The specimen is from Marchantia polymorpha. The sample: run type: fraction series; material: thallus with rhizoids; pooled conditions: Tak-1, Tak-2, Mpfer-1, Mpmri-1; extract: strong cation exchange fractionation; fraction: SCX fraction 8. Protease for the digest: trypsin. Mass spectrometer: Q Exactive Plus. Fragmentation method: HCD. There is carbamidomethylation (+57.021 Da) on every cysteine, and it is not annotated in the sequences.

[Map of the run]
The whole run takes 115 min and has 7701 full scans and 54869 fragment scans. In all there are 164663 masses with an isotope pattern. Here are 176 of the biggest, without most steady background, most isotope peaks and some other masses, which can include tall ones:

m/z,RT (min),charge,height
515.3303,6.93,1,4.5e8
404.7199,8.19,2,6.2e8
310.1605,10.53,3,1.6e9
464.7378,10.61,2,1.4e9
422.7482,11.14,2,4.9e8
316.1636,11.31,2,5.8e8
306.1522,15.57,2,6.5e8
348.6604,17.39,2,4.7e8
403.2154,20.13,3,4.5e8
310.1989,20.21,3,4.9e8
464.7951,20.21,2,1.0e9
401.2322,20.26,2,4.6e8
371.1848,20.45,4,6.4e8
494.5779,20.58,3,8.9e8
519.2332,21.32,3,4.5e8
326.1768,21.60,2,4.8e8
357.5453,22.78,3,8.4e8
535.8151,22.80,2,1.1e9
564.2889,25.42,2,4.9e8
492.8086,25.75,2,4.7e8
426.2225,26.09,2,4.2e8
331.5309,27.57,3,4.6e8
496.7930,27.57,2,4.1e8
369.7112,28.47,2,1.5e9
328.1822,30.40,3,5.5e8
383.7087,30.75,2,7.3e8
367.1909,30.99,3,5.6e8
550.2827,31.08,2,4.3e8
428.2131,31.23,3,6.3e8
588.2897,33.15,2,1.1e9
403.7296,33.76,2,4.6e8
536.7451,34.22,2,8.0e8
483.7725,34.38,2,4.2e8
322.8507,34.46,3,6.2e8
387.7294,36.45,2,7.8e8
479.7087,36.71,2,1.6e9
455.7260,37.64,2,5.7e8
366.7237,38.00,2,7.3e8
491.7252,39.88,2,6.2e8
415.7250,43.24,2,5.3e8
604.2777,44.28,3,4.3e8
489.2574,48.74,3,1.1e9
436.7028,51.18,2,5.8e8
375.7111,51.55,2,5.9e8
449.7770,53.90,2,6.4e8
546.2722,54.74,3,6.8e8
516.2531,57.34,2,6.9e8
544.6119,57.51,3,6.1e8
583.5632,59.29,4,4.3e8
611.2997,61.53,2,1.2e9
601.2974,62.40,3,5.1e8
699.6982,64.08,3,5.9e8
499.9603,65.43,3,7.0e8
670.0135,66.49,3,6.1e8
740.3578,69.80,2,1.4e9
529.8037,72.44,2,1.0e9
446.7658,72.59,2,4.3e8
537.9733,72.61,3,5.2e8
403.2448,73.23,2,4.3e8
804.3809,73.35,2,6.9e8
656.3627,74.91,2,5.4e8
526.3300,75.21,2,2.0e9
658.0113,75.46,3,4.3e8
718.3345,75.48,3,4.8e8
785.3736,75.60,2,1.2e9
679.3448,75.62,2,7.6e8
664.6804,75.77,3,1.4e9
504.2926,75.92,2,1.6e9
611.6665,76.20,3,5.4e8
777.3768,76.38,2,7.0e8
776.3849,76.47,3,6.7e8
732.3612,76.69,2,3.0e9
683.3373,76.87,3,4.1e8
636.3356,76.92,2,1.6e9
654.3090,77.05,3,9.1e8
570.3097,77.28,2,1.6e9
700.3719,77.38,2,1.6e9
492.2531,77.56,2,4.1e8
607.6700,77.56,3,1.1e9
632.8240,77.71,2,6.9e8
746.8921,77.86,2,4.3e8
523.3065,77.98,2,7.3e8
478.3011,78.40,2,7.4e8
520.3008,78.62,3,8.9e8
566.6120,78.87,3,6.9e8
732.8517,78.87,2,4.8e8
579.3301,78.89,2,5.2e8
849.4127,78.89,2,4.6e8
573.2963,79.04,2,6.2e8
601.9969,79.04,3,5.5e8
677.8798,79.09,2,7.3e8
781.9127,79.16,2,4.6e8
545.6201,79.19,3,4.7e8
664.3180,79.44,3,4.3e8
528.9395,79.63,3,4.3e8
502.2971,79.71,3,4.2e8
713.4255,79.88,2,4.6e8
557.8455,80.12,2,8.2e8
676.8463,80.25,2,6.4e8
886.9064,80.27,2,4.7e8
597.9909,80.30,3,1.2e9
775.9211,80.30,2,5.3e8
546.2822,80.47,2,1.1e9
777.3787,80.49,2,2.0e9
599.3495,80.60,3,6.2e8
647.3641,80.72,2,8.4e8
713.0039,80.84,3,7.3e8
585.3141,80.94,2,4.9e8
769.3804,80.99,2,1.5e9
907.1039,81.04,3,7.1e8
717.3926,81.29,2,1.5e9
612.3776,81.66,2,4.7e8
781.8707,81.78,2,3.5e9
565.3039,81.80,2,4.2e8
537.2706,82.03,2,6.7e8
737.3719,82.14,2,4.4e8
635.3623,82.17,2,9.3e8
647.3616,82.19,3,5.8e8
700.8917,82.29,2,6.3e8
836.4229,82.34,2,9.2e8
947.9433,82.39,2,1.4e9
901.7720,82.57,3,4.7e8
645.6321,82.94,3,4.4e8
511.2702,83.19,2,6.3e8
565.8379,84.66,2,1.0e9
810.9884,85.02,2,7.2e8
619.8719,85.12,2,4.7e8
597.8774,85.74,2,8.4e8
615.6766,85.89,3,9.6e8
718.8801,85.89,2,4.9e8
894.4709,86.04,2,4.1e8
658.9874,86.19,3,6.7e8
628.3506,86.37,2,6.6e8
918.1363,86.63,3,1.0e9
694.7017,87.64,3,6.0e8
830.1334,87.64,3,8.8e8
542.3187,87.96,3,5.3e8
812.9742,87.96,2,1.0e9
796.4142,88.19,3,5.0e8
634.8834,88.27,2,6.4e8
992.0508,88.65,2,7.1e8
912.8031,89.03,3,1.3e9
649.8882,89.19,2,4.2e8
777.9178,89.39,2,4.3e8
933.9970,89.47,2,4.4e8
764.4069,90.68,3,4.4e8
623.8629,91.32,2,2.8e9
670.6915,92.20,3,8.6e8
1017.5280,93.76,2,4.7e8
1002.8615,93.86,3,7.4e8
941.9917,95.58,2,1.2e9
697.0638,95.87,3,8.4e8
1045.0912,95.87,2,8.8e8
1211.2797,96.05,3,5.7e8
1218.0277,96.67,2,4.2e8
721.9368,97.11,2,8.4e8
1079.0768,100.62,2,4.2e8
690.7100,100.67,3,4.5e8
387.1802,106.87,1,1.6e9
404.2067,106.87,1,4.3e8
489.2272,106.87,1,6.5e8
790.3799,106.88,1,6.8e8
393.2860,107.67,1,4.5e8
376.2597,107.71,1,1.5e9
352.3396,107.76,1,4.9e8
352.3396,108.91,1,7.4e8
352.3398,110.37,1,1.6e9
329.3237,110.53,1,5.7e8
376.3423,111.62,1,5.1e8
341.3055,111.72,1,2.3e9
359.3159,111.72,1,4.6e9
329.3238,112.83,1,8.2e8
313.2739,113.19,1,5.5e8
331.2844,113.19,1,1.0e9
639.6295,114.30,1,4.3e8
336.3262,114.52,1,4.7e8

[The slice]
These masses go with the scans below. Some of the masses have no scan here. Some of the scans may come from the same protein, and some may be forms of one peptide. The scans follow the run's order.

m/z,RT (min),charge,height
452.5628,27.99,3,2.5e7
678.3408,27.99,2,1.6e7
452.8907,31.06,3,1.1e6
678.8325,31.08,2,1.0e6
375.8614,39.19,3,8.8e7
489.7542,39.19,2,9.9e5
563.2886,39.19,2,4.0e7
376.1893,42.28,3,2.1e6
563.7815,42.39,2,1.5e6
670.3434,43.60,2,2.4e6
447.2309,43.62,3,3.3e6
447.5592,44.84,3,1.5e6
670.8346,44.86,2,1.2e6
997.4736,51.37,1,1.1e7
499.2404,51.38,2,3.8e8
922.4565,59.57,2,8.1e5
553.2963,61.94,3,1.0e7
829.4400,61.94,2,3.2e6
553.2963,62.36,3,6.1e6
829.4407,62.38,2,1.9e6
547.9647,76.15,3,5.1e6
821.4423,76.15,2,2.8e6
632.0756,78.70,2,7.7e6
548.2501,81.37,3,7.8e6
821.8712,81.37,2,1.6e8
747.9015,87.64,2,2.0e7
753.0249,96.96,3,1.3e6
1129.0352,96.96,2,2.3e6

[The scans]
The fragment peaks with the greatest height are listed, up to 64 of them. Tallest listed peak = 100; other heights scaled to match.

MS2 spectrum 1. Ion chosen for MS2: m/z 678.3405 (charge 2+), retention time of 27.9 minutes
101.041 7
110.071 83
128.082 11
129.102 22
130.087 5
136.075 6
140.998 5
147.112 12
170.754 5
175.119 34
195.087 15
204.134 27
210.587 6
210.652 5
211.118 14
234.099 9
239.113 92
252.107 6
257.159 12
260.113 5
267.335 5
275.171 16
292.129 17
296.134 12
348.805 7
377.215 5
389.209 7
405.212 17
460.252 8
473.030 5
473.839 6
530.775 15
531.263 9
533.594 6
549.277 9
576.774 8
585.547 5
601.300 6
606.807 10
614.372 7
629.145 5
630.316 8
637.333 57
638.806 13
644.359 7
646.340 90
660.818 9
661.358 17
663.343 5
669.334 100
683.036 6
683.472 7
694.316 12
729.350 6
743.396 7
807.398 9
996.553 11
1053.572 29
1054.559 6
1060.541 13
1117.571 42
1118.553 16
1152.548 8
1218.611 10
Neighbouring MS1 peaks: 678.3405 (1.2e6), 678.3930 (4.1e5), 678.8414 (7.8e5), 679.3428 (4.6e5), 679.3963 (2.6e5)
Fragment ions: imm. H (110.071); y1-H2O (129.102); y1-NH3 (130.087); y1 (147.112); y2 (204.134); a2 (211.118); b2 (239.113); y3-H2O (257.159); y3 (275.171); b3 (296.134); y4 (389.209); y5 (460.252); y11++ (530.775); b6-H2O (531.263); b6 (549.277); b12++ (576.774); y13-NH3++ (601.300); y7-CH4SO (630.316); parent-CH4SO++ (646.340); parent-H2O++ (669.334); y7 (694.316); y8 (807.398); y12-CH4SO (1053.572); y11 (1060.541); y12 (1117.571); b12 (1152.548); y13 (1218.611)
Candidates: {"HTGPGVLSM[Oxidation]ANAGK": "99%"}
From: Peptidyl-prolyl cis-trans isomerase (AXG93_3932s1030, A0A176VHH1)

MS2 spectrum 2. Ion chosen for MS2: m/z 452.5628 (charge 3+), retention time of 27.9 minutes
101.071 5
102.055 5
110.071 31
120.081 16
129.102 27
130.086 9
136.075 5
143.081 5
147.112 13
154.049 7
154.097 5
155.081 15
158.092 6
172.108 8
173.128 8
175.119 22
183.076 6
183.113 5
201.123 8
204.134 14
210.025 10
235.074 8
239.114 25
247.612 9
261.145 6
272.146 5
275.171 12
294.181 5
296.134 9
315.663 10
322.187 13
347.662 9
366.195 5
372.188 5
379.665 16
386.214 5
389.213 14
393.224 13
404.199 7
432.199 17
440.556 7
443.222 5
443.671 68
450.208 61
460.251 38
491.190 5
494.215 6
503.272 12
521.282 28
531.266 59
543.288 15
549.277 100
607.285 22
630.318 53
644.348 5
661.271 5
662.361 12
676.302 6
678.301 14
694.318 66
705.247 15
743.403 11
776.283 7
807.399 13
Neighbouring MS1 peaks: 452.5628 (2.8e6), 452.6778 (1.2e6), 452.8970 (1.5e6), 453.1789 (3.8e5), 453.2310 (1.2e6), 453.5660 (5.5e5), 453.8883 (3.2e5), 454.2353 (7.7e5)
Same neutral mass as scan 1, in a different charge state and at about the same time. Shared peaks include scan 1's b6, y1, y2, y3, y4, y5, y7 and y8.
Fragment ions: imm. H (110.071); y1-H2O (129.102); y1-NH3 (130.086); y1 (147.112); int GP (155.081); int LS-CO (173.128); int LS-H2O (183.113); int LS (201.123); y2 (204.134); int SM[Oxidation] (235.074); b2 (239.114); y3 (275.171); b3 (296.134); y7-CH4SO++ (315.663); y7++ (347.662); b8-H2O++ (366.195); y4-NH3 (372.188); y4 (389.213); b5-H2O (432.199); y5-NH3 (443.222); b5 (450.208); y5 (460.251); a6 (521.282); b6-H2O (531.266); y6-CH4SO (543.288); b6 (549.277); y6 (607.285); y7-CH4SO (630.318); b7-H2O (644.348); b7 (662.361); y7-H2O (676.302); y7 (694.318); y8-CH4SO (743.403); y8 (807.399)
Candidates: {"HTGPGVLSM[Oxidation]ANAGK": "99%"}
From: Peptidyl-prolyl cis-trans isomerase (AXG93_3932s1030, A0A176VHH1)

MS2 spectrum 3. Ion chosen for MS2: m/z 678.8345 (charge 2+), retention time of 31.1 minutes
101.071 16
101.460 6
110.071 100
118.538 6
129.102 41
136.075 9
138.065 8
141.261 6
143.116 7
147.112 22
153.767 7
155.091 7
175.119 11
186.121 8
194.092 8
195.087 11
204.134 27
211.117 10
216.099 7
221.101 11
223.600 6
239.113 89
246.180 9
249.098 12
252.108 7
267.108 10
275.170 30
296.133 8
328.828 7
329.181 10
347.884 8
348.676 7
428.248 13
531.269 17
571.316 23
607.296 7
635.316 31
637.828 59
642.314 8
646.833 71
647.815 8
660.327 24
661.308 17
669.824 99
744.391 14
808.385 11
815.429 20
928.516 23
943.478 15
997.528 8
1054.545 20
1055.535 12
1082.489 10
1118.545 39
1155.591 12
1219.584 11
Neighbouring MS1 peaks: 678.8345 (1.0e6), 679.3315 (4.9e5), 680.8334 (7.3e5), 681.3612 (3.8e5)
Relative to scan 2, the neutral mass is about 0.99 Da heavier. Recurring here: that scan's b2, b3, y1, y2 and y3. Shifted by that mass: that scan's y8 to 808.385.
Fragment ions: imm. H (110.071); y1-H2O (129.102); y1 (147.112); y2-H2O (186.121); y2 (204.134); a2 (211.117); b2-H2O (221.101); b2 (239.113); y3 (275.170); b3 (296.133); y11++ (531.269); parent-CH4SO++ (646.833); parent-H2O++ (669.824); y8 (808.385); y11-CH4SO (997.528); y12-CH4SO (1054.545); b11 (1082.489); y12 (1118.545); y13-CH4SO (1155.591); y13 (1219.584)
Candidates: {"HTGPGVLSM[Oxidation]AN[Deamidated]AGK": "85%"}
From: Peptidyl-prolyl cis-trans isomerase (AXG93_3932s1030, A0A176VHH1)

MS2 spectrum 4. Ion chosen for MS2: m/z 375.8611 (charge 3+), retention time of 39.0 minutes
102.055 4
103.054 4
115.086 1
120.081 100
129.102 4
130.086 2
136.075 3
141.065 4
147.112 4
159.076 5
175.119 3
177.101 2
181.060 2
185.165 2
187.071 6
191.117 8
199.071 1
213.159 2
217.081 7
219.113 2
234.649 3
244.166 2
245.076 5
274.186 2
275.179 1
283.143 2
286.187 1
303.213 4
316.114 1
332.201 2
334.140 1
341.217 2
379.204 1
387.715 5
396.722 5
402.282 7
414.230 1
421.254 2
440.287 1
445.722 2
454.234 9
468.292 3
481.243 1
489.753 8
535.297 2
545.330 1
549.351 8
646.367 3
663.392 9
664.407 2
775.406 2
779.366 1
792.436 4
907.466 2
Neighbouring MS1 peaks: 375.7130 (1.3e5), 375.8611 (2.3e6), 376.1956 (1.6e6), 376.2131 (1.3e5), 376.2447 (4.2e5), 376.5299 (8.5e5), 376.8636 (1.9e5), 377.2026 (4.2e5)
Fragment ions: imm. E (102.055); imm. F (120.081); y1-H2O (129.102); y1-NH3 (130.086); y1 (147.112); int AD-CO (159.076); int AD (187.071); a2 (191.117); int DE-CO (217.081); b2 (219.113); int DE (245.076); y4++ (275.179); y2-NH3 (286.187); y2 (303.213); int ADE (316.114); y5++ (332.201); b3 (334.140); y6-H2O++ (387.715); y6++ (396.722); y3 (402.282); y7-NH3++ (445.722); y7++ (454.234); y8-NH3++ (481.243); y8++ (489.753); y4 (549.351); y5-NH3 (646.367); y5 (663.392); y6-NH3 (775.406); y6 (792.436); y7 (907.466)
Candidates: {"FADENFVRK": "99%"}
From: Peptidyl-prolyl cis-trans isomerase (AXG93_3932s1030, A0A176VHH1)

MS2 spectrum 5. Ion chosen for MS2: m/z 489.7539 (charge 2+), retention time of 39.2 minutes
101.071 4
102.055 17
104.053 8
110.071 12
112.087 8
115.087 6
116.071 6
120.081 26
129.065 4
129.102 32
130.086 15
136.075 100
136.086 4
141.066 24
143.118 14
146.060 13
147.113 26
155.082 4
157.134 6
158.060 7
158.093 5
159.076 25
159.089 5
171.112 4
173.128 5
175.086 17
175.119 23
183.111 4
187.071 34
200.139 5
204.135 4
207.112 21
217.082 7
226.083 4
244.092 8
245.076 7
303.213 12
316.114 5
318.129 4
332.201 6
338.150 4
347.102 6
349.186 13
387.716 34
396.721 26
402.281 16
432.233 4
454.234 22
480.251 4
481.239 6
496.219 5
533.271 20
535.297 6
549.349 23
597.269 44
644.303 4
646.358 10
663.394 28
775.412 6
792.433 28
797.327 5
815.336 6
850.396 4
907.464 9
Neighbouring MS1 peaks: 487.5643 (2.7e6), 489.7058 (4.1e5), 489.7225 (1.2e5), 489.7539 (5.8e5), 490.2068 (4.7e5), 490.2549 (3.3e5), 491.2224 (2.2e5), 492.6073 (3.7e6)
Compared with scan 4, the neutral mass is about 147.07 Da lighter. The two peak together, so the shorter may have broken off the longer in the ion source. Recurring here: scan 4's y3, y4, y5, y5++, y6, y6++, y7 and y7++. Shifted by that mass: scan 4's b3 to 187.071 (b2 here).
Fragment ions: imm. E (102.055); imm. R-NH3 (112.087); imm. F (120.081); y1-H2O (129.102); y1-NH3 (130.086); y1 (147.113); a2 (159.076); b2 (187.071); int DE-CO (217.082); int EN-H2O (226.083); int EN (244.092); int DE (245.076); y2 (303.213); b3 (316.114); y5++ (332.201); y6-H2O++ (387.716); y6++ (396.721); y3 (402.281); y7++ (454.234); parent-NH3++ (481.239); y4 (549.349); y5 (663.394); y6-NH3 (775.412); y6 (792.433); y7 (907.464)
Candidates: {"ADENFVRK": "99%"}
From: Peptidyl-prolyl cis-trans isomerase (AXG93_3932s1030, A0A176VHH1)

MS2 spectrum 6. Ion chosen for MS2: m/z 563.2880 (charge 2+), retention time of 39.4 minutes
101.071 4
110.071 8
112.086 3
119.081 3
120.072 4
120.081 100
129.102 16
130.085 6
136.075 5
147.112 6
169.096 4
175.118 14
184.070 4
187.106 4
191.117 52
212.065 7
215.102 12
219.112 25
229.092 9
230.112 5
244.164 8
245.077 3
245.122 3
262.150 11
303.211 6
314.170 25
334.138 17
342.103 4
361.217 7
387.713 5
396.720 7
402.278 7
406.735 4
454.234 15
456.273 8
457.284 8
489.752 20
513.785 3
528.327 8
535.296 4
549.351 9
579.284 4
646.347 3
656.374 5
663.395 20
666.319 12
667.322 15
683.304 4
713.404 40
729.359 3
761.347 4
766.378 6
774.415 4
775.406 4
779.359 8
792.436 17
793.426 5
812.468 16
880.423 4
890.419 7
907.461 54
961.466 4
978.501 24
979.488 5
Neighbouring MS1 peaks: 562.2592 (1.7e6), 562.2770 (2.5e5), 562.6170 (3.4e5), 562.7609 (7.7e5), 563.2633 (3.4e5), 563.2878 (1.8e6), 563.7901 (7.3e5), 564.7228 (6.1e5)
The same neutral mass as scan 4, in a different charge state and at about the same time. Shared peaks include scan 4's y3, y4, y5, y6, y6++, y7, y7++ and y8++.
Fragment ions: imm. R-NH3 (112.086); imm. F (120.081); y1-H2O (129.102); y1-NH3 (130.085); y1 (147.112); a2 (191.117); b2 (219.112); int DE (245.077); y2 (303.211); b3 (334.138); y6-H2O++ (387.713); y6++ (396.720); y3 (402.278); y7++ (454.234); y8++ (489.752); y4 (549.351); y5 (663.395); y6-H2O (774.415); y6-NH3 (775.406); y6 (792.436); y7 (907.461); y8 (978.501)
Candidates: {"FADENFVRK": "99%"}
From: Peptidyl-prolyl cis-trans isomerase (AXG93_3932s1030, A0A176VHH1)

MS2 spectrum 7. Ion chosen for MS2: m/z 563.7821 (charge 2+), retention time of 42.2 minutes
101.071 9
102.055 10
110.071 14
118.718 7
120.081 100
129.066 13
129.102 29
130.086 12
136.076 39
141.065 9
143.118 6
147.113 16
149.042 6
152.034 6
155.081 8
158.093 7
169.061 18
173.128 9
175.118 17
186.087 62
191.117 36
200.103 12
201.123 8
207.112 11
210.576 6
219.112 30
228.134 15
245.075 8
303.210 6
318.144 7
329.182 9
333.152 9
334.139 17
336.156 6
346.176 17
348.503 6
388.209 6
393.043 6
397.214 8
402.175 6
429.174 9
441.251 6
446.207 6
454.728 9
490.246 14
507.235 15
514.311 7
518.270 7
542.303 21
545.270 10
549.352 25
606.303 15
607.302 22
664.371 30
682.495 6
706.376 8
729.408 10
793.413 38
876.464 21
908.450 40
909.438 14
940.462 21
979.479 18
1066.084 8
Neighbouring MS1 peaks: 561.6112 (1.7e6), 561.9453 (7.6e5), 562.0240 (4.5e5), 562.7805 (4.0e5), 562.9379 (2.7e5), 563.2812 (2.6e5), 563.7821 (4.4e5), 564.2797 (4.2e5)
Against scan 4, this peptide measures about 0.99 Da heavier. The peaks in common include that scan's b2, b3, y1, y2 and y4. Moved by the same mass, divided by the ion's charge: scan 4's y5 to 664.371, y6 to 793.413, y6++ to 397.214, y7 to 908.450, y7++ to 454.728.
Fragment ions: imm. E (102.055); imm. F (120.081); y1-H2O (129.102); y1-NH3 (130.086); y1 (147.113); a2 (191.117); b2 (219.112); int DE (245.075); y2 (303.210); b3 (334.139); y6-H2O++ (388.209); y6++ (397.214); y7-NH3++ (446.207); y7++ (454.728); y8++ (490.246); int N[Deamidated]FVR (518.270); y4 (549.352); y5 (664.371); y6 (793.413); y7 (908.450); y8 (979.479)
Candidates: {"FADEN[Deamidated]FVRK": "99%"}
From: Peptidyl-prolyl cis-trans isomerase (AXG93_3932s1030, A0A176VHH1)

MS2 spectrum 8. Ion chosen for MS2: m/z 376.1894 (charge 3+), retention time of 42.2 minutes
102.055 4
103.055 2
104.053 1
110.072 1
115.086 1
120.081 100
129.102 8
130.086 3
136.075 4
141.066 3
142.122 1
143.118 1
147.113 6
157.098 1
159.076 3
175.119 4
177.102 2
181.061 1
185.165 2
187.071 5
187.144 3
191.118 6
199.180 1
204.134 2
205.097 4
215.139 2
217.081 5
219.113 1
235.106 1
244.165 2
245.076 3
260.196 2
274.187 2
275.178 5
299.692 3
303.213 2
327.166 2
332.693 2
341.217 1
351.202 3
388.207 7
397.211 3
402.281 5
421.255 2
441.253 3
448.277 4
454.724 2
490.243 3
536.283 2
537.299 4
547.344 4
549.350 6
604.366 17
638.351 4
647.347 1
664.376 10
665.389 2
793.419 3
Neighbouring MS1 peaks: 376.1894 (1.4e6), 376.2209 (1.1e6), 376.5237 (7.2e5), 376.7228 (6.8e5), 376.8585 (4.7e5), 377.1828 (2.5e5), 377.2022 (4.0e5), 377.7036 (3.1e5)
The same neutral mass as scan 7, in a different charge state and at about the same time. Shared peaks include scan 7's y1, y2, y4, y5, y6, y6++, y7++ and y8++.
Fragment ions: imm. E (102.055); imm. F (120.081); y1-H2O (129.102); y1-NH3 (130.086); y1 (147.113); int AD-CO (159.076); int AD (187.071); a2 (191.118); int DE-CO (217.081); b2 (219.113); int DE (245.076); y4++ (275.178); y2 (303.213); y8+++ (327.166); y5++ (332.693); y6-H2O++ (388.207); y6++ (397.211); y3 (402.281); y7++ (454.724); y8++ (490.243); y4 (549.350); y5-NH3 (647.347); y5 (664.376); y6 (793.419)
Candidates: {"FADEN[Deamidated]FVRK": "99%"}
From: Peptidyl-prolyl cis-trans isomerase (AXG93_3932s1030, A0A176VHH1)

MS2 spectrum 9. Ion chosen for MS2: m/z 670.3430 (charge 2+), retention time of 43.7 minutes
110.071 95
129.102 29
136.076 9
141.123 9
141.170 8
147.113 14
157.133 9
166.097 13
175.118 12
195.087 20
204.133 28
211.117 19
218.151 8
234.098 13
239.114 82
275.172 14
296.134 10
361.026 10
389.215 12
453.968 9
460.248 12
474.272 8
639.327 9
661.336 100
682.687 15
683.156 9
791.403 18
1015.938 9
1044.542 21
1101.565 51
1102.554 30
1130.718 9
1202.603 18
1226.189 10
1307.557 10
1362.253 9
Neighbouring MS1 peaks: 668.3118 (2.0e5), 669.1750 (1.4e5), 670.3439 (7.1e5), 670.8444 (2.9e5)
Relative to scan 1, the neutral mass is about 16.00 Da lighter. The peaks in common include that scan's b2, b3, y1, y2, y3, y4 and y5. Moved by the same mass: that scan's y8 to 791.403, y11 to 1044.542, y12 to 1101.565, y13 to 1202.603.
Fragment ions: imm. H (110.071); y1-H2O (129.102); y1 (147.113); y2 (204.133); a2 (211.117); b2 (239.114); y3 (275.172); b3 (296.134); y4 (389.215); y5 (460.248); parent-H2O++ (661.336); y8 (791.403); y11 (1044.542); y12 (1101.565); y13 (1202.603)
Candidates: {"HTGPGVLSMANAGK": "99%"}
From: Peptidyl-prolyl cis-trans isomerase (AXG93_3932s1030, A0A176VHH1)

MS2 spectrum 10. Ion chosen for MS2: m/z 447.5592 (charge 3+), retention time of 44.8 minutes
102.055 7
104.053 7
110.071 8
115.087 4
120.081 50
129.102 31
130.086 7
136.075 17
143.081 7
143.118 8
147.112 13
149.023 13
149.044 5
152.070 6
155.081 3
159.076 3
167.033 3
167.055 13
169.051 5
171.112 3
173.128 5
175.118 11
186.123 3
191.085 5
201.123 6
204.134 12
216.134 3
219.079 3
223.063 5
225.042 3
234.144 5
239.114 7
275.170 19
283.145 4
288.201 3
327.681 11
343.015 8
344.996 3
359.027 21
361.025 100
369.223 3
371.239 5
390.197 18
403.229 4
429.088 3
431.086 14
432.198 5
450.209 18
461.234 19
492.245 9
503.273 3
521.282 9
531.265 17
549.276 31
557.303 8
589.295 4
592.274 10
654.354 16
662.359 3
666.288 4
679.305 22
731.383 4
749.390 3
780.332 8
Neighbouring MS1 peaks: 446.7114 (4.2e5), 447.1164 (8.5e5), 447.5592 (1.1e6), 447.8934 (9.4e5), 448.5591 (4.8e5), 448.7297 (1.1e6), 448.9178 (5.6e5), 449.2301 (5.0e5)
Compared with scan 9, the neutral mass is about 0.98 Da heavier. Recurring here: that scan's b2, y1, y2 and y3. Moved by the same mass: that scan's y4 to 390.197, y5 to 461.234.
Fragment ions: imm. M (104.053); imm. H (110.071); y1-H2O (129.102); y1-NH3 (130.086); y1 (147.112); y2-H2O (186.123); y2 (204.134); b2 (239.114); y3 (275.170); y4 (390.197); b5-H2O (432.198); b5 (450.209); y5 (461.234); a6 (521.282); b6-H2O (531.265); b6 (549.276); y6 (592.274); b7 (662.359); y7 (679.305); b8-H2O (731.383); b8 (749.390)
Candidates: {"HTGPGVLSMAN[Deamidated]AGK": "99%"}
From: Peptidyl-prolyl cis-trans isomerase (AXG93_3932s1030, A0A176VHH1)

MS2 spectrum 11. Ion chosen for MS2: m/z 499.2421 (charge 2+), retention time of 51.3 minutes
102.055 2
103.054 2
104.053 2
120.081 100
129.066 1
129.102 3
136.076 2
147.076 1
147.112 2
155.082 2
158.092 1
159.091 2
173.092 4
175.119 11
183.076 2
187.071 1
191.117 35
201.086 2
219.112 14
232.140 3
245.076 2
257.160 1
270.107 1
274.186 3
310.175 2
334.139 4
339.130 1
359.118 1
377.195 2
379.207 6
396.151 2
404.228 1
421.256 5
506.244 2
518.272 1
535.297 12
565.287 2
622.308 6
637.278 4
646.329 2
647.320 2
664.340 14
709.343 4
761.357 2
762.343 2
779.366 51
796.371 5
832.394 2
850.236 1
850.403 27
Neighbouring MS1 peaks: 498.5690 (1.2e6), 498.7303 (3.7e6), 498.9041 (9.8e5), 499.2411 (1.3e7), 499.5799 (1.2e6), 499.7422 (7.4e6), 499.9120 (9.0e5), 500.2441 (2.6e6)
Relative to scan 6, this peptide measures about 128.09 Da lighter. Shared peaks include that scan's b2 and b3. Moved by the same mass: that scan's y2 to 175.119 (y1 here), y3 to 274.186 (y2 here), y4 to 421.256 (y3 here), y5 to 535.297 (y4 here), y6 to 664.340 (y5 here).
Fragment ions: imm. E (102.055); imm. F (120.081); y1-NH3 (158.092); y1 (175.119); int AD (187.071); a2 (191.117); b2 (219.112); int DE (245.076); y2-NH3 (257.160); y2 (274.186); b3 (334.139); int DEN (359.118); y3-NH3 (404.228); y3 (421.256); y4-NH3 (518.272); y4 (535.297); y5-H2O (646.329); y5 (664.340); y6-H2O (761.357); y6-NH3 (762.343); y6 (779.366); y7-H2O (832.394); y7 (850.403)
Candidates: {"FADENFVR": "99%"}
From: Peptidyl-prolyl cis-trans isomerase (AXG93_3932s1030, A0A176VHH1)

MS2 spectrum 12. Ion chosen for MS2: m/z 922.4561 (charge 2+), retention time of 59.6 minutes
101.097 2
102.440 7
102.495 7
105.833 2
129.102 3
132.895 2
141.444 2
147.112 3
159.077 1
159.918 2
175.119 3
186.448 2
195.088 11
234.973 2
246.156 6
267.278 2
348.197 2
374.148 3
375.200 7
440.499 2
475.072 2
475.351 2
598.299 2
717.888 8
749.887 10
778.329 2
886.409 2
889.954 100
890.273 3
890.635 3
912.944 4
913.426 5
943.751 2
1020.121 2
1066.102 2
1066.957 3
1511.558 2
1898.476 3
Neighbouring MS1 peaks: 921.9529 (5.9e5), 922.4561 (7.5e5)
Fragment ions: none
Candidates: no confident match

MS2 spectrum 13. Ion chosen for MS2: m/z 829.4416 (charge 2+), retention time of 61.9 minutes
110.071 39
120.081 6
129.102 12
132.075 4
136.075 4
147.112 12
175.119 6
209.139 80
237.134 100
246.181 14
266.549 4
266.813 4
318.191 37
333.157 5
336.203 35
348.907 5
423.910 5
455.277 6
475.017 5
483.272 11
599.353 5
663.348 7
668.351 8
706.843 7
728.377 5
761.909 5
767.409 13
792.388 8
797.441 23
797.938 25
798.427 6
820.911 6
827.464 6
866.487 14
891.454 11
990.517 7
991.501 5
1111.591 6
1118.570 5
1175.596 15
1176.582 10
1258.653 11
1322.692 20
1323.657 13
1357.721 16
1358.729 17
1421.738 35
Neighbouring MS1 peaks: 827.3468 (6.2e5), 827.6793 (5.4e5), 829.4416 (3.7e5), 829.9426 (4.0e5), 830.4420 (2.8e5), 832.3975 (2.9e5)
Fragment ions: imm. H (110.071); imm. F (120.081); y1-H2O (129.102); y1 (147.112); a2 (209.139); b2 (237.134); y2 (246.181); b3-H2O (318.191); int FGQ (333.157); b3 (336.203); a4 (455.277); b4 (483.272); y6-CH4SO (599.353); y6 (663.348); b6 (668.351); b13++ (706.843); b7 (767.409); y7 (792.388); parent-CH4SO++ (797.441); parent-CH4SO++ 13C (797.938); parent-NH3++ (820.911); y8-CH4SO (827.464); b8 (866.487); y8 (891.454); y9 (990.517); y10 (1118.570); y11 (1175.596); y12 (1322.692); y13 (1421.738)
Candidates: {"HVVFGQVVEGM[Oxidation]NVVK": "99%"}
From: Peptidyl-prolyl cis-trans isomerase (AXG93_3932s1030, A0A176VHH1)

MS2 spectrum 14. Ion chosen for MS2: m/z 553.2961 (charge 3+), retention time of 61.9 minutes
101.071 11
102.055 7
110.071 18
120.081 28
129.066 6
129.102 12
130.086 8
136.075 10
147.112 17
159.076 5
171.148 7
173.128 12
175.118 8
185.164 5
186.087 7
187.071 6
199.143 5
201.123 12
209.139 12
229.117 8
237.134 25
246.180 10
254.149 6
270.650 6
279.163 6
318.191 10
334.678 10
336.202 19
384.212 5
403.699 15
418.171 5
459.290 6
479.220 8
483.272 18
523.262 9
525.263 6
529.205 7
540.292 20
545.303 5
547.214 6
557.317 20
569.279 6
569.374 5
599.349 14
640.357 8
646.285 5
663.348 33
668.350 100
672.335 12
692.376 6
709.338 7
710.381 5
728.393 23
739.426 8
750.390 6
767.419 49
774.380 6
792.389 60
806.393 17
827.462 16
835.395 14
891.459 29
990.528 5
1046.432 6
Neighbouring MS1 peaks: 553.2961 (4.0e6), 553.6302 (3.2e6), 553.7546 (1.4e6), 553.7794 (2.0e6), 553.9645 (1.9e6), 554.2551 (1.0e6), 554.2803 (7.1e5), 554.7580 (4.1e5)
The same neutral mass as scan 13, in a different charge state and at about the same time. Recurring here: that scan's b6, b7, y1, y2, y6, y7, y8 and y9.
Fragment ions: imm. Q (101.071); imm. E (102.055); imm. H (110.071); imm. F (120.081); y1-H2O (129.102); y1-NH3 (130.086); y1 (147.112); int EG-CO (159.076); int VV-CO (171.148); y3++ (173.128); int GQ (186.087); int EG (187.071); int VV (199.143); int VE-CO (201.123); a2 (209.139); int VE (229.117); b2 (237.134); y2 (246.180); b5++ (270.650); b3-H2O (318.191); b6++ (334.678); b3 (336.202); b7++ (384.212); int GM[Oxidation]NV (418.171); y4 (459.290); b4 (483.272); b5 (540.292); y6-CH4SO (599.349); a6 (640.357); y6 (663.348); b6 (668.350); y7-CH4SO (728.393); a7 (739.426); b7-NH3 (750.390); b7 (767.419); y7-H2O (774.380); y7 (792.389); y8-CH4SO (827.462); y8 (891.459); y9 (990.528)
Candidates: {"HVVFGQVVEGM[Oxidation]NVVK": "99%"}
From: Peptidyl-prolyl cis-trans isomerase (AXG93_3932s1030, A0A176VHH1)

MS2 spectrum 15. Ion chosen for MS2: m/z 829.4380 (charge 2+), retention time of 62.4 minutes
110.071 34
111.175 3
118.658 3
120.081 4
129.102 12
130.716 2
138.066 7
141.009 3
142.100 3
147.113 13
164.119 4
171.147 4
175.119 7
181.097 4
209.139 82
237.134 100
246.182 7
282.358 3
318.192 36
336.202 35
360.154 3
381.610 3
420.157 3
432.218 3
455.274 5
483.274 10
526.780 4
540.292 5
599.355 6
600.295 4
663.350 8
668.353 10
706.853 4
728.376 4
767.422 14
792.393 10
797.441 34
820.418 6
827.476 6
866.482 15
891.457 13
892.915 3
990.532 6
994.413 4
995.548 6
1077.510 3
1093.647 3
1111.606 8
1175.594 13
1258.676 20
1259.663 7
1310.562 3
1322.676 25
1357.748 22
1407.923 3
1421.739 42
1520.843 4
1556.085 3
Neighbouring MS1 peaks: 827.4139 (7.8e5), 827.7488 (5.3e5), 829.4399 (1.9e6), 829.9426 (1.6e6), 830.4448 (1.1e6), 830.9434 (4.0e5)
Same neutral mass as scan 14, in a different charge state and at about the same time. Shared peaks include that scan's b6, b7, y1, y2, y6, y7, y8 and y9.
Fragment ions: imm. H (110.071); imm. F (120.081); y1-H2O (129.102); y1 (147.113); a2 (209.139); b2 (237.134); y2 (246.182); b3-H2O (318.192); b3 (336.202); a4 (455.274); b4 (483.274); b10++ (526.780); b5 (540.292); y6-CH4SO (599.355); b11++ (600.295); y6 (663.350); b6 (668.353); b13++ (706.853); b7 (767.422); y7 (792.393); parent-CH4SO++ (797.441); b8 (866.482); y8 (891.457); y9 (990.532); b9 (995.548); y11-CH4SO (1111.606); y11 (1175.594); y12-CH4SO (1258.676); y12 (1322.676); y13-CH4SO (1357.748); y13 (1421.739)
Candidates: {"HVVFGQVVEGM[Oxidation]NVVK": "99%"}
From: Peptidyl-prolyl cis-trans isomerase (AXG93_3932s1030, A0A176VHH1)

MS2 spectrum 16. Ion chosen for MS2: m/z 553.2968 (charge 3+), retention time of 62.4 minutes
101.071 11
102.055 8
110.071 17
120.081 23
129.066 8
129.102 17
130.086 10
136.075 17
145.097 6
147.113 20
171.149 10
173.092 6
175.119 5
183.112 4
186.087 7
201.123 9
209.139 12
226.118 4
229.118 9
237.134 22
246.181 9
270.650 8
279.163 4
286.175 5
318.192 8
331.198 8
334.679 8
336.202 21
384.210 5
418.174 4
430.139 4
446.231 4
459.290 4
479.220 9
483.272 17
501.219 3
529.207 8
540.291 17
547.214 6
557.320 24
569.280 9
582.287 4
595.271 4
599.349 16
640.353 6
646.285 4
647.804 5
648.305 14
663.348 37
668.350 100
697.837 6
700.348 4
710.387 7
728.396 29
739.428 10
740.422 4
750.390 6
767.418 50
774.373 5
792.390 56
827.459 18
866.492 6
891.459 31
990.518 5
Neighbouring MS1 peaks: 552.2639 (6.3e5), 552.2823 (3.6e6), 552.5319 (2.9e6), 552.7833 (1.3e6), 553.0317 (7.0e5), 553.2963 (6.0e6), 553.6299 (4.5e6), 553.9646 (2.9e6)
Same neutral mass as scan 13, at another charge. Shared peaks include that scan's b7, b8, y1, y2, y6, y7, y8 and y9.
Fragment ions: imm. Q (101.071); imm. E (102.055); imm. H (110.071); imm. F (120.081); y1-H2O (129.102); y1-NH3 (130.086); y1 (147.113); int GQ (186.087); int VE-CO (201.123); a2 (209.139); int VE (229.118); b2 (237.134); y2 (246.181); b5++ (270.650); b3-H2O (318.192); b6++ (334.679); b3 (336.202); b7++ (384.210); int GM[Oxidation]NV (418.174); y8++ (446.231); y4 (459.290); b4 (483.272); b5 (540.291); y6-CH4SO (599.349); a6 (640.353); y6 (663.348); b6 (668.350); y7-CH4SO (728.396); a7 (739.428); b7-NH3 (750.390); b7 (767.418); y7-H2O (774.373); y7 (792.390); y8-CH4SO (827.459); b8 (866.492); y8 (891.459); y9 (990.518)
Candidates: {"HVVFGQVVEGM[Oxidation]NVVK": "99%"}
From: Peptidyl-prolyl cis-trans isomerase (AXG93_3932s1030, A0A176VHH1)

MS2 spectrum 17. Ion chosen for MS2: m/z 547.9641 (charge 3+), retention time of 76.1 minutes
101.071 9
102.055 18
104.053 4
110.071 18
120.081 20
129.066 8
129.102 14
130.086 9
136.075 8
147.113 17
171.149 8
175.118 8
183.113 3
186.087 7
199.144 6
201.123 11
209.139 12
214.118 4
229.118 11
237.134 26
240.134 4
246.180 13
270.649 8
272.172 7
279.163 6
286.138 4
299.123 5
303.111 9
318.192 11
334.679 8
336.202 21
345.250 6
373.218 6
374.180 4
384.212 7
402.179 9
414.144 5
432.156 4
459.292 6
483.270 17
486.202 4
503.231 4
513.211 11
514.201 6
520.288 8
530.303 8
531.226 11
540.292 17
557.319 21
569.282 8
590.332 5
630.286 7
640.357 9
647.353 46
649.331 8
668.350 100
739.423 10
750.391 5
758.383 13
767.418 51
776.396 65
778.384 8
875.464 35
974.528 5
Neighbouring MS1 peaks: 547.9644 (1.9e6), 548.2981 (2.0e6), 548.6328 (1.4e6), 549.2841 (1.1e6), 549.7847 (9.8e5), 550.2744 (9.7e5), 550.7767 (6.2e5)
Against scan 15, the neutral mass is about 15.99 Da lighter. Recurring here: scan 15's b2, b3, b4, b5, b6, b7, y1 and y2. Shifted by that mass: scan 15's y6 to 647.353, y7 to 776.396, y8 to 875.464, y9 to 974.528.
Fragment ions: imm. Q (101.071); imm. E (102.055); imm. M (104.053); imm. H (110.071); imm. F (120.081); y1-H2O (129.102); y1-NH3 (130.086); y1 (147.113); int VV-CO (171.149); int GQ (186.087); int VV (199.144); int VE-CO (201.123); a2 (209.139); int NV (214.118); int VE (229.118); b2 (237.134); y2 (246.180); b5++ (270.649); int VEG (286.138); int GMN (303.111); b3-H2O (318.192); b6++ (334.679); b3 (336.202); y3 (345.250); b7++ (384.212); int GMNV (402.179); int EGMN (432.156); y4 (459.292); b4 (483.270); b5 (540.292); y5 (590.332); a6 (640.357); y6 (647.353); b6 (668.350); a7 (739.423); b7-NH3 (750.391); y7-H2O (758.383); b7 (767.418); y7 (776.396); y8 (875.464); y9 (974.528)
Candidates: {"HVVFGQVVEGMNVVK": "99%"}
From: Peptidyl-prolyl cis-trans isomerase (AXG93_3932s1030, A0A176VHH1)

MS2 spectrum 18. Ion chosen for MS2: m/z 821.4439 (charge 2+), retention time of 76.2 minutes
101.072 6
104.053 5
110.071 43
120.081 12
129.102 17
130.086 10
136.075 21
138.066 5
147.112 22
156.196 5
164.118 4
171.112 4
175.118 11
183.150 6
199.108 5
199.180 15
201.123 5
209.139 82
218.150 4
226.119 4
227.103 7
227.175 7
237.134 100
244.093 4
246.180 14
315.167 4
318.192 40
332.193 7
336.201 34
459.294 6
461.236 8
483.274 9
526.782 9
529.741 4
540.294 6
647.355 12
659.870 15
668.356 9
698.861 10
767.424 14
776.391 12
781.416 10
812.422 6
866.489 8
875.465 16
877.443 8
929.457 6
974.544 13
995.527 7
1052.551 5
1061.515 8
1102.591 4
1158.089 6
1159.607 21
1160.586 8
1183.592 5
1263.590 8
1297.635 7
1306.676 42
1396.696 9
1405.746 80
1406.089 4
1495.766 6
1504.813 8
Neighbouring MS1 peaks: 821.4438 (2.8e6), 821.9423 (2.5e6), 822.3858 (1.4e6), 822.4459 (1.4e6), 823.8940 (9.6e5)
Same neutral mass as scan 17, at another charge and at about the same time. Shared peaks include scan 17's b7, y1, y2, y4, y6, y7, y8 and y9.
Fragment ions: imm. Q (101.072); imm. M (104.053); imm. H (110.071); imm. F (120.081); y1-H2O (129.102); y1-NH3 (130.086); y1 (147.112); a2 (209.139); b2 (237.134); y2 (246.180); b3-H2O (318.192); b3 (336.201); y4 (459.294); b4 (483.274); b10++ (526.782); b5 (540.294); y6 (647.355); b6 (668.356); b13++ (698.861); b7 (767.424); y7 (776.391); parent-H2O++ (812.422); b8 (866.489); y8 (875.465); y9 (974.544); b9 (995.527); b10 (1052.551); y10 (1102.591); y11 (1159.607); b11 (1183.592); b12 (1297.635); y12 (1306.676); b13 (1396.696); y13 (1405.746); b14 (1495.766); y14 (1504.813)
Candidates: {"HVVFGQVVEGMNVVK": "99%"}
From: Peptidyl-prolyl cis-trans isomerase (AXG93_3932s1030, A0A176VHH1)

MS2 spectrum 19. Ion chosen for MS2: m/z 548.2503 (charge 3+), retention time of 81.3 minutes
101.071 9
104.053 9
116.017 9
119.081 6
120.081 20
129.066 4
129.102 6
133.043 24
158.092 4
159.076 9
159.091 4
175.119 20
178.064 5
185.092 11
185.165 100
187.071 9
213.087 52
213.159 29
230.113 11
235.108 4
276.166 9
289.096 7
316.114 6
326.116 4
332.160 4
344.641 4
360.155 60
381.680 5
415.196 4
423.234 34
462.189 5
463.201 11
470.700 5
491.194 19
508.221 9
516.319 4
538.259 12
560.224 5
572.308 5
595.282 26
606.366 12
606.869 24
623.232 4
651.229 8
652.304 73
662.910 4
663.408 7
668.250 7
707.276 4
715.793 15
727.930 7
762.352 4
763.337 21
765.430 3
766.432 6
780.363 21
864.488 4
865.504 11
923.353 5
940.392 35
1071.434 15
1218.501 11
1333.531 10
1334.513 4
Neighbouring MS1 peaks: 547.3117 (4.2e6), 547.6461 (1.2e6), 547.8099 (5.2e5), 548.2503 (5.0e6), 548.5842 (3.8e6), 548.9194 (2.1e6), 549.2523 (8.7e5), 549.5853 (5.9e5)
Fragment ions: imm. Q (101.071); imm. M (104.053); imm. F (120.081); imm. C(cam) (133.043); y1-NH3 (158.092); y1 (175.119); int PD-CO (185.092); a2 (185.165); int PD (213.087); b2 (213.159); y2 (276.166); int CQ (289.096); int PDF (360.155); y7-H2O++ (381.680); y3 (423.234); y8-NH3++ (462.189); y8++ (470.700); int PDFM (491.194); y4 (538.259); b5 (572.308); y5 (595.282); int PDFMC (651.229); y6 (652.304); y12-NH3++ (707.276); y12++ (715.793); y7-H2O (762.352); y7-NH3 (763.337); y7 (780.363); y8 (940.392); y9 (1071.434); y10 (1218.501); y11 (1333.531)
Candidates: {"VIPDFMCQGGDFTR": "99%"}
From: Peptidyl-prolyl cis-trans isomerase (AXG93_3932s1030, A0A176VHH1)

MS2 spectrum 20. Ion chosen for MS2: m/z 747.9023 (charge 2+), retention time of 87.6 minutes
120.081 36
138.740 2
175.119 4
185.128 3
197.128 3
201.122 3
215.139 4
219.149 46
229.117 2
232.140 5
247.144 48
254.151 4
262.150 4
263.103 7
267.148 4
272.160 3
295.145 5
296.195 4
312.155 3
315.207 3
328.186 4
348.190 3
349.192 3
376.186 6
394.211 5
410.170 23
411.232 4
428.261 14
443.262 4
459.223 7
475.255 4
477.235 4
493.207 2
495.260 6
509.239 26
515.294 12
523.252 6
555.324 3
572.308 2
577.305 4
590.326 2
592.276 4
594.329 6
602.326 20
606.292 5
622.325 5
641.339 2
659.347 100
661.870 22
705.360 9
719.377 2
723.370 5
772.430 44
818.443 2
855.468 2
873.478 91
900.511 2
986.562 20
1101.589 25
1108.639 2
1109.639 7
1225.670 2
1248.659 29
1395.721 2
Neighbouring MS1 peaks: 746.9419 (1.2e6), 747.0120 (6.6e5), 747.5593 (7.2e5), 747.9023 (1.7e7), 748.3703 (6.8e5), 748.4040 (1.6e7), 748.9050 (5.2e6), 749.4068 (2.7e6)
Fragment ions: imm. F (120.081); y1 (175.119); int PV (197.128); int DI-CO (201.122); int IT (215.139); a2 (219.149); int DI (229.117); y2 (232.140); b2 (247.144); int PVG (254.151); int FD (263.103); int FF-CO (267.148); int TIG (272.160); int FF (295.145); int FDI (376.186); b3 (394.211); int FFD (410.170); y4-NH3 (411.232); y4 (428.261); int FDIT (477.235); b4 (509.239); y5 (515.294); int FFDI (523.252); a5 (594.329); y6 (602.326); b5 (622.325); y7-H2O (641.339); y7 (659.347); b6-H2O (705.360); b6 (723.370); y8 (772.430); b7-H2O (818.443); y9-H2O (855.468); y9 (873.478); y10 (986.562); y11 (1101.589); y12 (1248.659); y13 (1395.721)
Candidates: {"VFFDITIGSSPVGR": "99%"}
From: Peptidyl-prolyl cis-trans isomerase (AXG93_3932s1030, A0A176VHH1)

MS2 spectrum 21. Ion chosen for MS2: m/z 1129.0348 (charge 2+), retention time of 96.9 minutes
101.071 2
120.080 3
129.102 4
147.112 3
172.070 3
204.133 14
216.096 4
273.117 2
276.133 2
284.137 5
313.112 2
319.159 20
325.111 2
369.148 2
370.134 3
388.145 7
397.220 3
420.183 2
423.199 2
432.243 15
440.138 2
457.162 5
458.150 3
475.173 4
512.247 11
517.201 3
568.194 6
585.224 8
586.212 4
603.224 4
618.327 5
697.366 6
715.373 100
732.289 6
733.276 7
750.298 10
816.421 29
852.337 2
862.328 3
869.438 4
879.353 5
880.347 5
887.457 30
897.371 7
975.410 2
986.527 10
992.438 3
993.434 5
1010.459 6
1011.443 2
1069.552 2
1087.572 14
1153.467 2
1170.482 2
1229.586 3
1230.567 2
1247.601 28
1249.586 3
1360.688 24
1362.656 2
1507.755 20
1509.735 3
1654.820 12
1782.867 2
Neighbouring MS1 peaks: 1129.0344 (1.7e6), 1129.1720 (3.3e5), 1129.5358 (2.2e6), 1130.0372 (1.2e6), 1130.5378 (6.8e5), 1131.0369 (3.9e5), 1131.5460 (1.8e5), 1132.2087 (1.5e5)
Fragment ions: imm. Q (101.071); imm. F (120.080); y1-H2O (129.102); y1 (147.112); int NG (172.070); y2 (204.133); int TN (216.096); int TNG (273.117); int QF (276.133); int PW (284.137); b3-H2O (313.112); y3 (319.159); b4-H2O (370.134); b4 (388.145); int PWL (397.220); int GSQF (420.183); int QFF (423.199); y4 (432.243); b5-H2O (457.162); b5-NH3 (458.150); b5 (475.173); int PWLD (512.247); b6-H2O (585.224); b6-NH3 (586.212); y5 (618.327); y6-H2O (697.366); y6 (715.373); b7-H2O (732.289); b7-NH3 (733.276); b7 (750.298); y7 (816.421); b8-H2O (879.353); b8-NH3 (880.347); y8 (887.457); b8 (897.371); y9 (986.527); b9-H2O (992.438); b9-NH3 (993.434); b9 (1010.459); y10-H2O (1069.552); y10 (1087.572); b10 (1170.482); y11-H2O (1229.586); y11-NH3 (1230.567); y11 (1247.601); y12 (1360.688); y13 (1507.755); y14 (1654.820); y15 (1782.867)
Candidates: {"DTNGSQFFLCTVATPWLDGK": "99%"}
From: Peptidyl-prolyl cis-trans isomerase (AXG93_3932s1030, A0A176VHH1)

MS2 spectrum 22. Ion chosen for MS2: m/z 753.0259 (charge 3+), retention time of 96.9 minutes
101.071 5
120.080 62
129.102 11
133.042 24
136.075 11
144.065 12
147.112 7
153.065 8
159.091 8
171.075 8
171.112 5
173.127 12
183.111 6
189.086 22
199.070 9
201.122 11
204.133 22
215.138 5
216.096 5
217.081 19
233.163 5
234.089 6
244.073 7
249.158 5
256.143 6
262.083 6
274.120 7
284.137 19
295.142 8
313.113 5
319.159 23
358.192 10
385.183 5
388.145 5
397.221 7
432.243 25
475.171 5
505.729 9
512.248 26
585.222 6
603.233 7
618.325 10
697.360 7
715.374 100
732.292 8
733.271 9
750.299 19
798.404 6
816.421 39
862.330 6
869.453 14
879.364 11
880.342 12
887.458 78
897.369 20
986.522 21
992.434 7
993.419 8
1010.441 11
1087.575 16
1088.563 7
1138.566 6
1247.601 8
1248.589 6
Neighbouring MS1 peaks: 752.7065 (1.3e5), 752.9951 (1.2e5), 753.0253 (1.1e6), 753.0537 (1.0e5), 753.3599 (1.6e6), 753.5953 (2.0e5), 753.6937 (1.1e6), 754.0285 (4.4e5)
Same neutral mass as scan 21, at another charge and at about the same time. Shared peaks include that scan's y4, y5, y6, y7, y8, y9, y10 and y11.
Fragment ions: imm. Q (101.071); imm. F (120.080); y1-H2O (129.102); imm. C(cam) (133.042); y1 (147.112); imm. W (159.091); int VA (171.112); int TV-CO (173.127); int TV-H2O (183.111); a2 (189.086); b2-H2O (199.070); int TV (201.122); y2 (204.133); int TN (216.096); b2 (217.081); int CT-CO (234.089); int CT-H2O (244.073); int PW-CO (256.143); int CT (262.083); int LC (274.120); int PW (284.137); int FF (295.142); b3-H2O (313.113); y3 (319.159); y6++ (358.192); int TPW (385.183); b4 (388.145); int PWL (397.221); y4 (432.243); b5 (475.171); int PWLD (512.248); b6-H2O (585.222); b6 (603.233); y5 (618.325); y6-H2O (697.360); y6 (715.374); b7-H2O (732.292); b7-NH3 (733.271); b7 (750.299); y7-H2O (798.404); y7 (816.421); y8-H2O (869.453); b8-H2O (879.364); b8-NH3 (880.342); y8 (887.458); b8 (897.369); y9 (986.522); b9-H2O (992.434); b9-NH3 (993.419); b9 (1010.441); y10 (1087.575); y11 (1247.601)
Candidates: {"DTNGSQFFLCTVATPWLDGK": "99%"}
From: Peptidyl-prolyl cis-trans isomerase (AXG93_3932s1030, A0A176VHH1)

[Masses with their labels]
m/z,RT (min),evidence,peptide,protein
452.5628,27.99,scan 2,HTGPGVLSM[Oxidation]ANAGK,Peptidyl-prolyl cis-trans isomerase (A0A176VHH1)
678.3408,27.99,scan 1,HTGPGVLSM[Oxidation]ANAGK,Peptidyl-prolyl cis-trans isomerase (A0A176VHH1)
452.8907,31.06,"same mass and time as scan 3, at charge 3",HTGPGVLSM[Oxidation]AN[Deamidated]AGK,Peptidyl-prolyl cis-trans isomerase (A0A176VHH1)
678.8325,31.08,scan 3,HTGPGVLSM[Oxidation]AN[Deamidated]AGK,Peptidyl-prolyl cis-trans isomerase (A0A176VHH1)
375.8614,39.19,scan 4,FADENFVRK,Peptidyl-prolyl cis-trans isomerase (A0A176VHH1)
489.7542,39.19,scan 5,ADENFVRK,Peptidyl-prolyl cis-trans isomerase (A0A176VHH1)
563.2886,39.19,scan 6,FADENFVRK,Peptidyl-prolyl cis-trans isomerase (A0A176VHH1)
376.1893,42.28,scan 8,FADEN[Deamidated]FVRK,Peptidyl-prolyl cis-trans isomerase (A0A176VHH1)
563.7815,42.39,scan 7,FADEN[Deamidated]FVRK,Peptidyl-prolyl cis-trans isomerase (A0A176VHH1)
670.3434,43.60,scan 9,HTGPGVLSMANAGK,Peptidyl-prolyl cis-trans isomerase (A0A176VHH1)
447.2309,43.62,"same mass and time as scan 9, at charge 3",HTGPGVLSMANAGK,Peptidyl-prolyl cis-trans isomerase (A0A176VHH1)
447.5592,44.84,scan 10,HTGPGVLSMAN[Deamidated]AGK,Peptidyl-prolyl cis-trans isomerase (A0A176VHH1)
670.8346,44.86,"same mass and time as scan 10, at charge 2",HTGPGVLSMAN[Deamidated]AGK,Peptidyl-prolyl cis-trans isomerase (A0A176VHH1)
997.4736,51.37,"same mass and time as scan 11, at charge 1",FADENFVR,Peptidyl-prolyl cis-trans isomerase (A0A176VHH1)
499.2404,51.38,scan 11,FADENFVR,Peptidyl-prolyl cis-trans isomerase (A0A176VHH1)
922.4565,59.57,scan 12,not assigned,-
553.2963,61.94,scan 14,HVVFGQVVEGM[Oxidation]NVVK,Peptidyl-prolyl cis-trans isomerase (A0A176VHH1)
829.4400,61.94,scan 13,HVVFGQVVEGM[Oxidation]NVVK,Peptidyl-prolyl cis-trans isomerase (A0A176VHH1)
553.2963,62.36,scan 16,HVVFGQVVEGM[Oxidation]NVVK,Peptidyl-prolyl cis-trans isomerase (A0A176VHH1)
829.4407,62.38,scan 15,HVVFGQVVEGM[Oxidation]NVVK,Peptidyl-prolyl cis-trans isomerase (A0A176VHH1)
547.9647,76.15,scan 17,HVVFGQVVEGMNVVK,Peptidyl-prolyl cis-trans isomerase (A0A176VHH1)
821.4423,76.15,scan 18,HVVFGQVVEGMNVVK,Peptidyl-prolyl cis-trans isomerase (A0A176VHH1)
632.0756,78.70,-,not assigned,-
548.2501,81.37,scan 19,VIPDFMCQGGDFTR,Peptidyl-prolyl cis-trans isomerase (A0A176VHH1)
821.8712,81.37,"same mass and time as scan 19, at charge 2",VIPDFMCQGGDFTR,Peptidyl-prolyl cis-trans isomerase (A0A176VHH1)
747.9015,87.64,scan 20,VFFDITIGSSPVGR,Peptidyl-prolyl cis-trans isomerase (A0A176VHH1)
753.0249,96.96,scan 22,DTNGSQFFLCTVATPWLDGK,Peptidyl-prolyl cis-trans isomerase (A0A176VHH1)
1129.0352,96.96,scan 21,DTNGSQFFLCTVATPWLDGK,Peptidyl-prolyl cis-trans isomerase (A0A176VHH1)

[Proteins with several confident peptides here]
- Scans 1, 2, 3, 4, 5, 6, 7, 8, 9, 10, 11, 13, 14, 15, 16, 17, 18, 19, 20, 21 and 22: 8 peptides of Peptidyl-prolyl cis-trans isomerase (AXG93_3932s1030, A0A176VHH1). These scans cover residues 9-22, 66-79 and 93-150 of its 175 residues.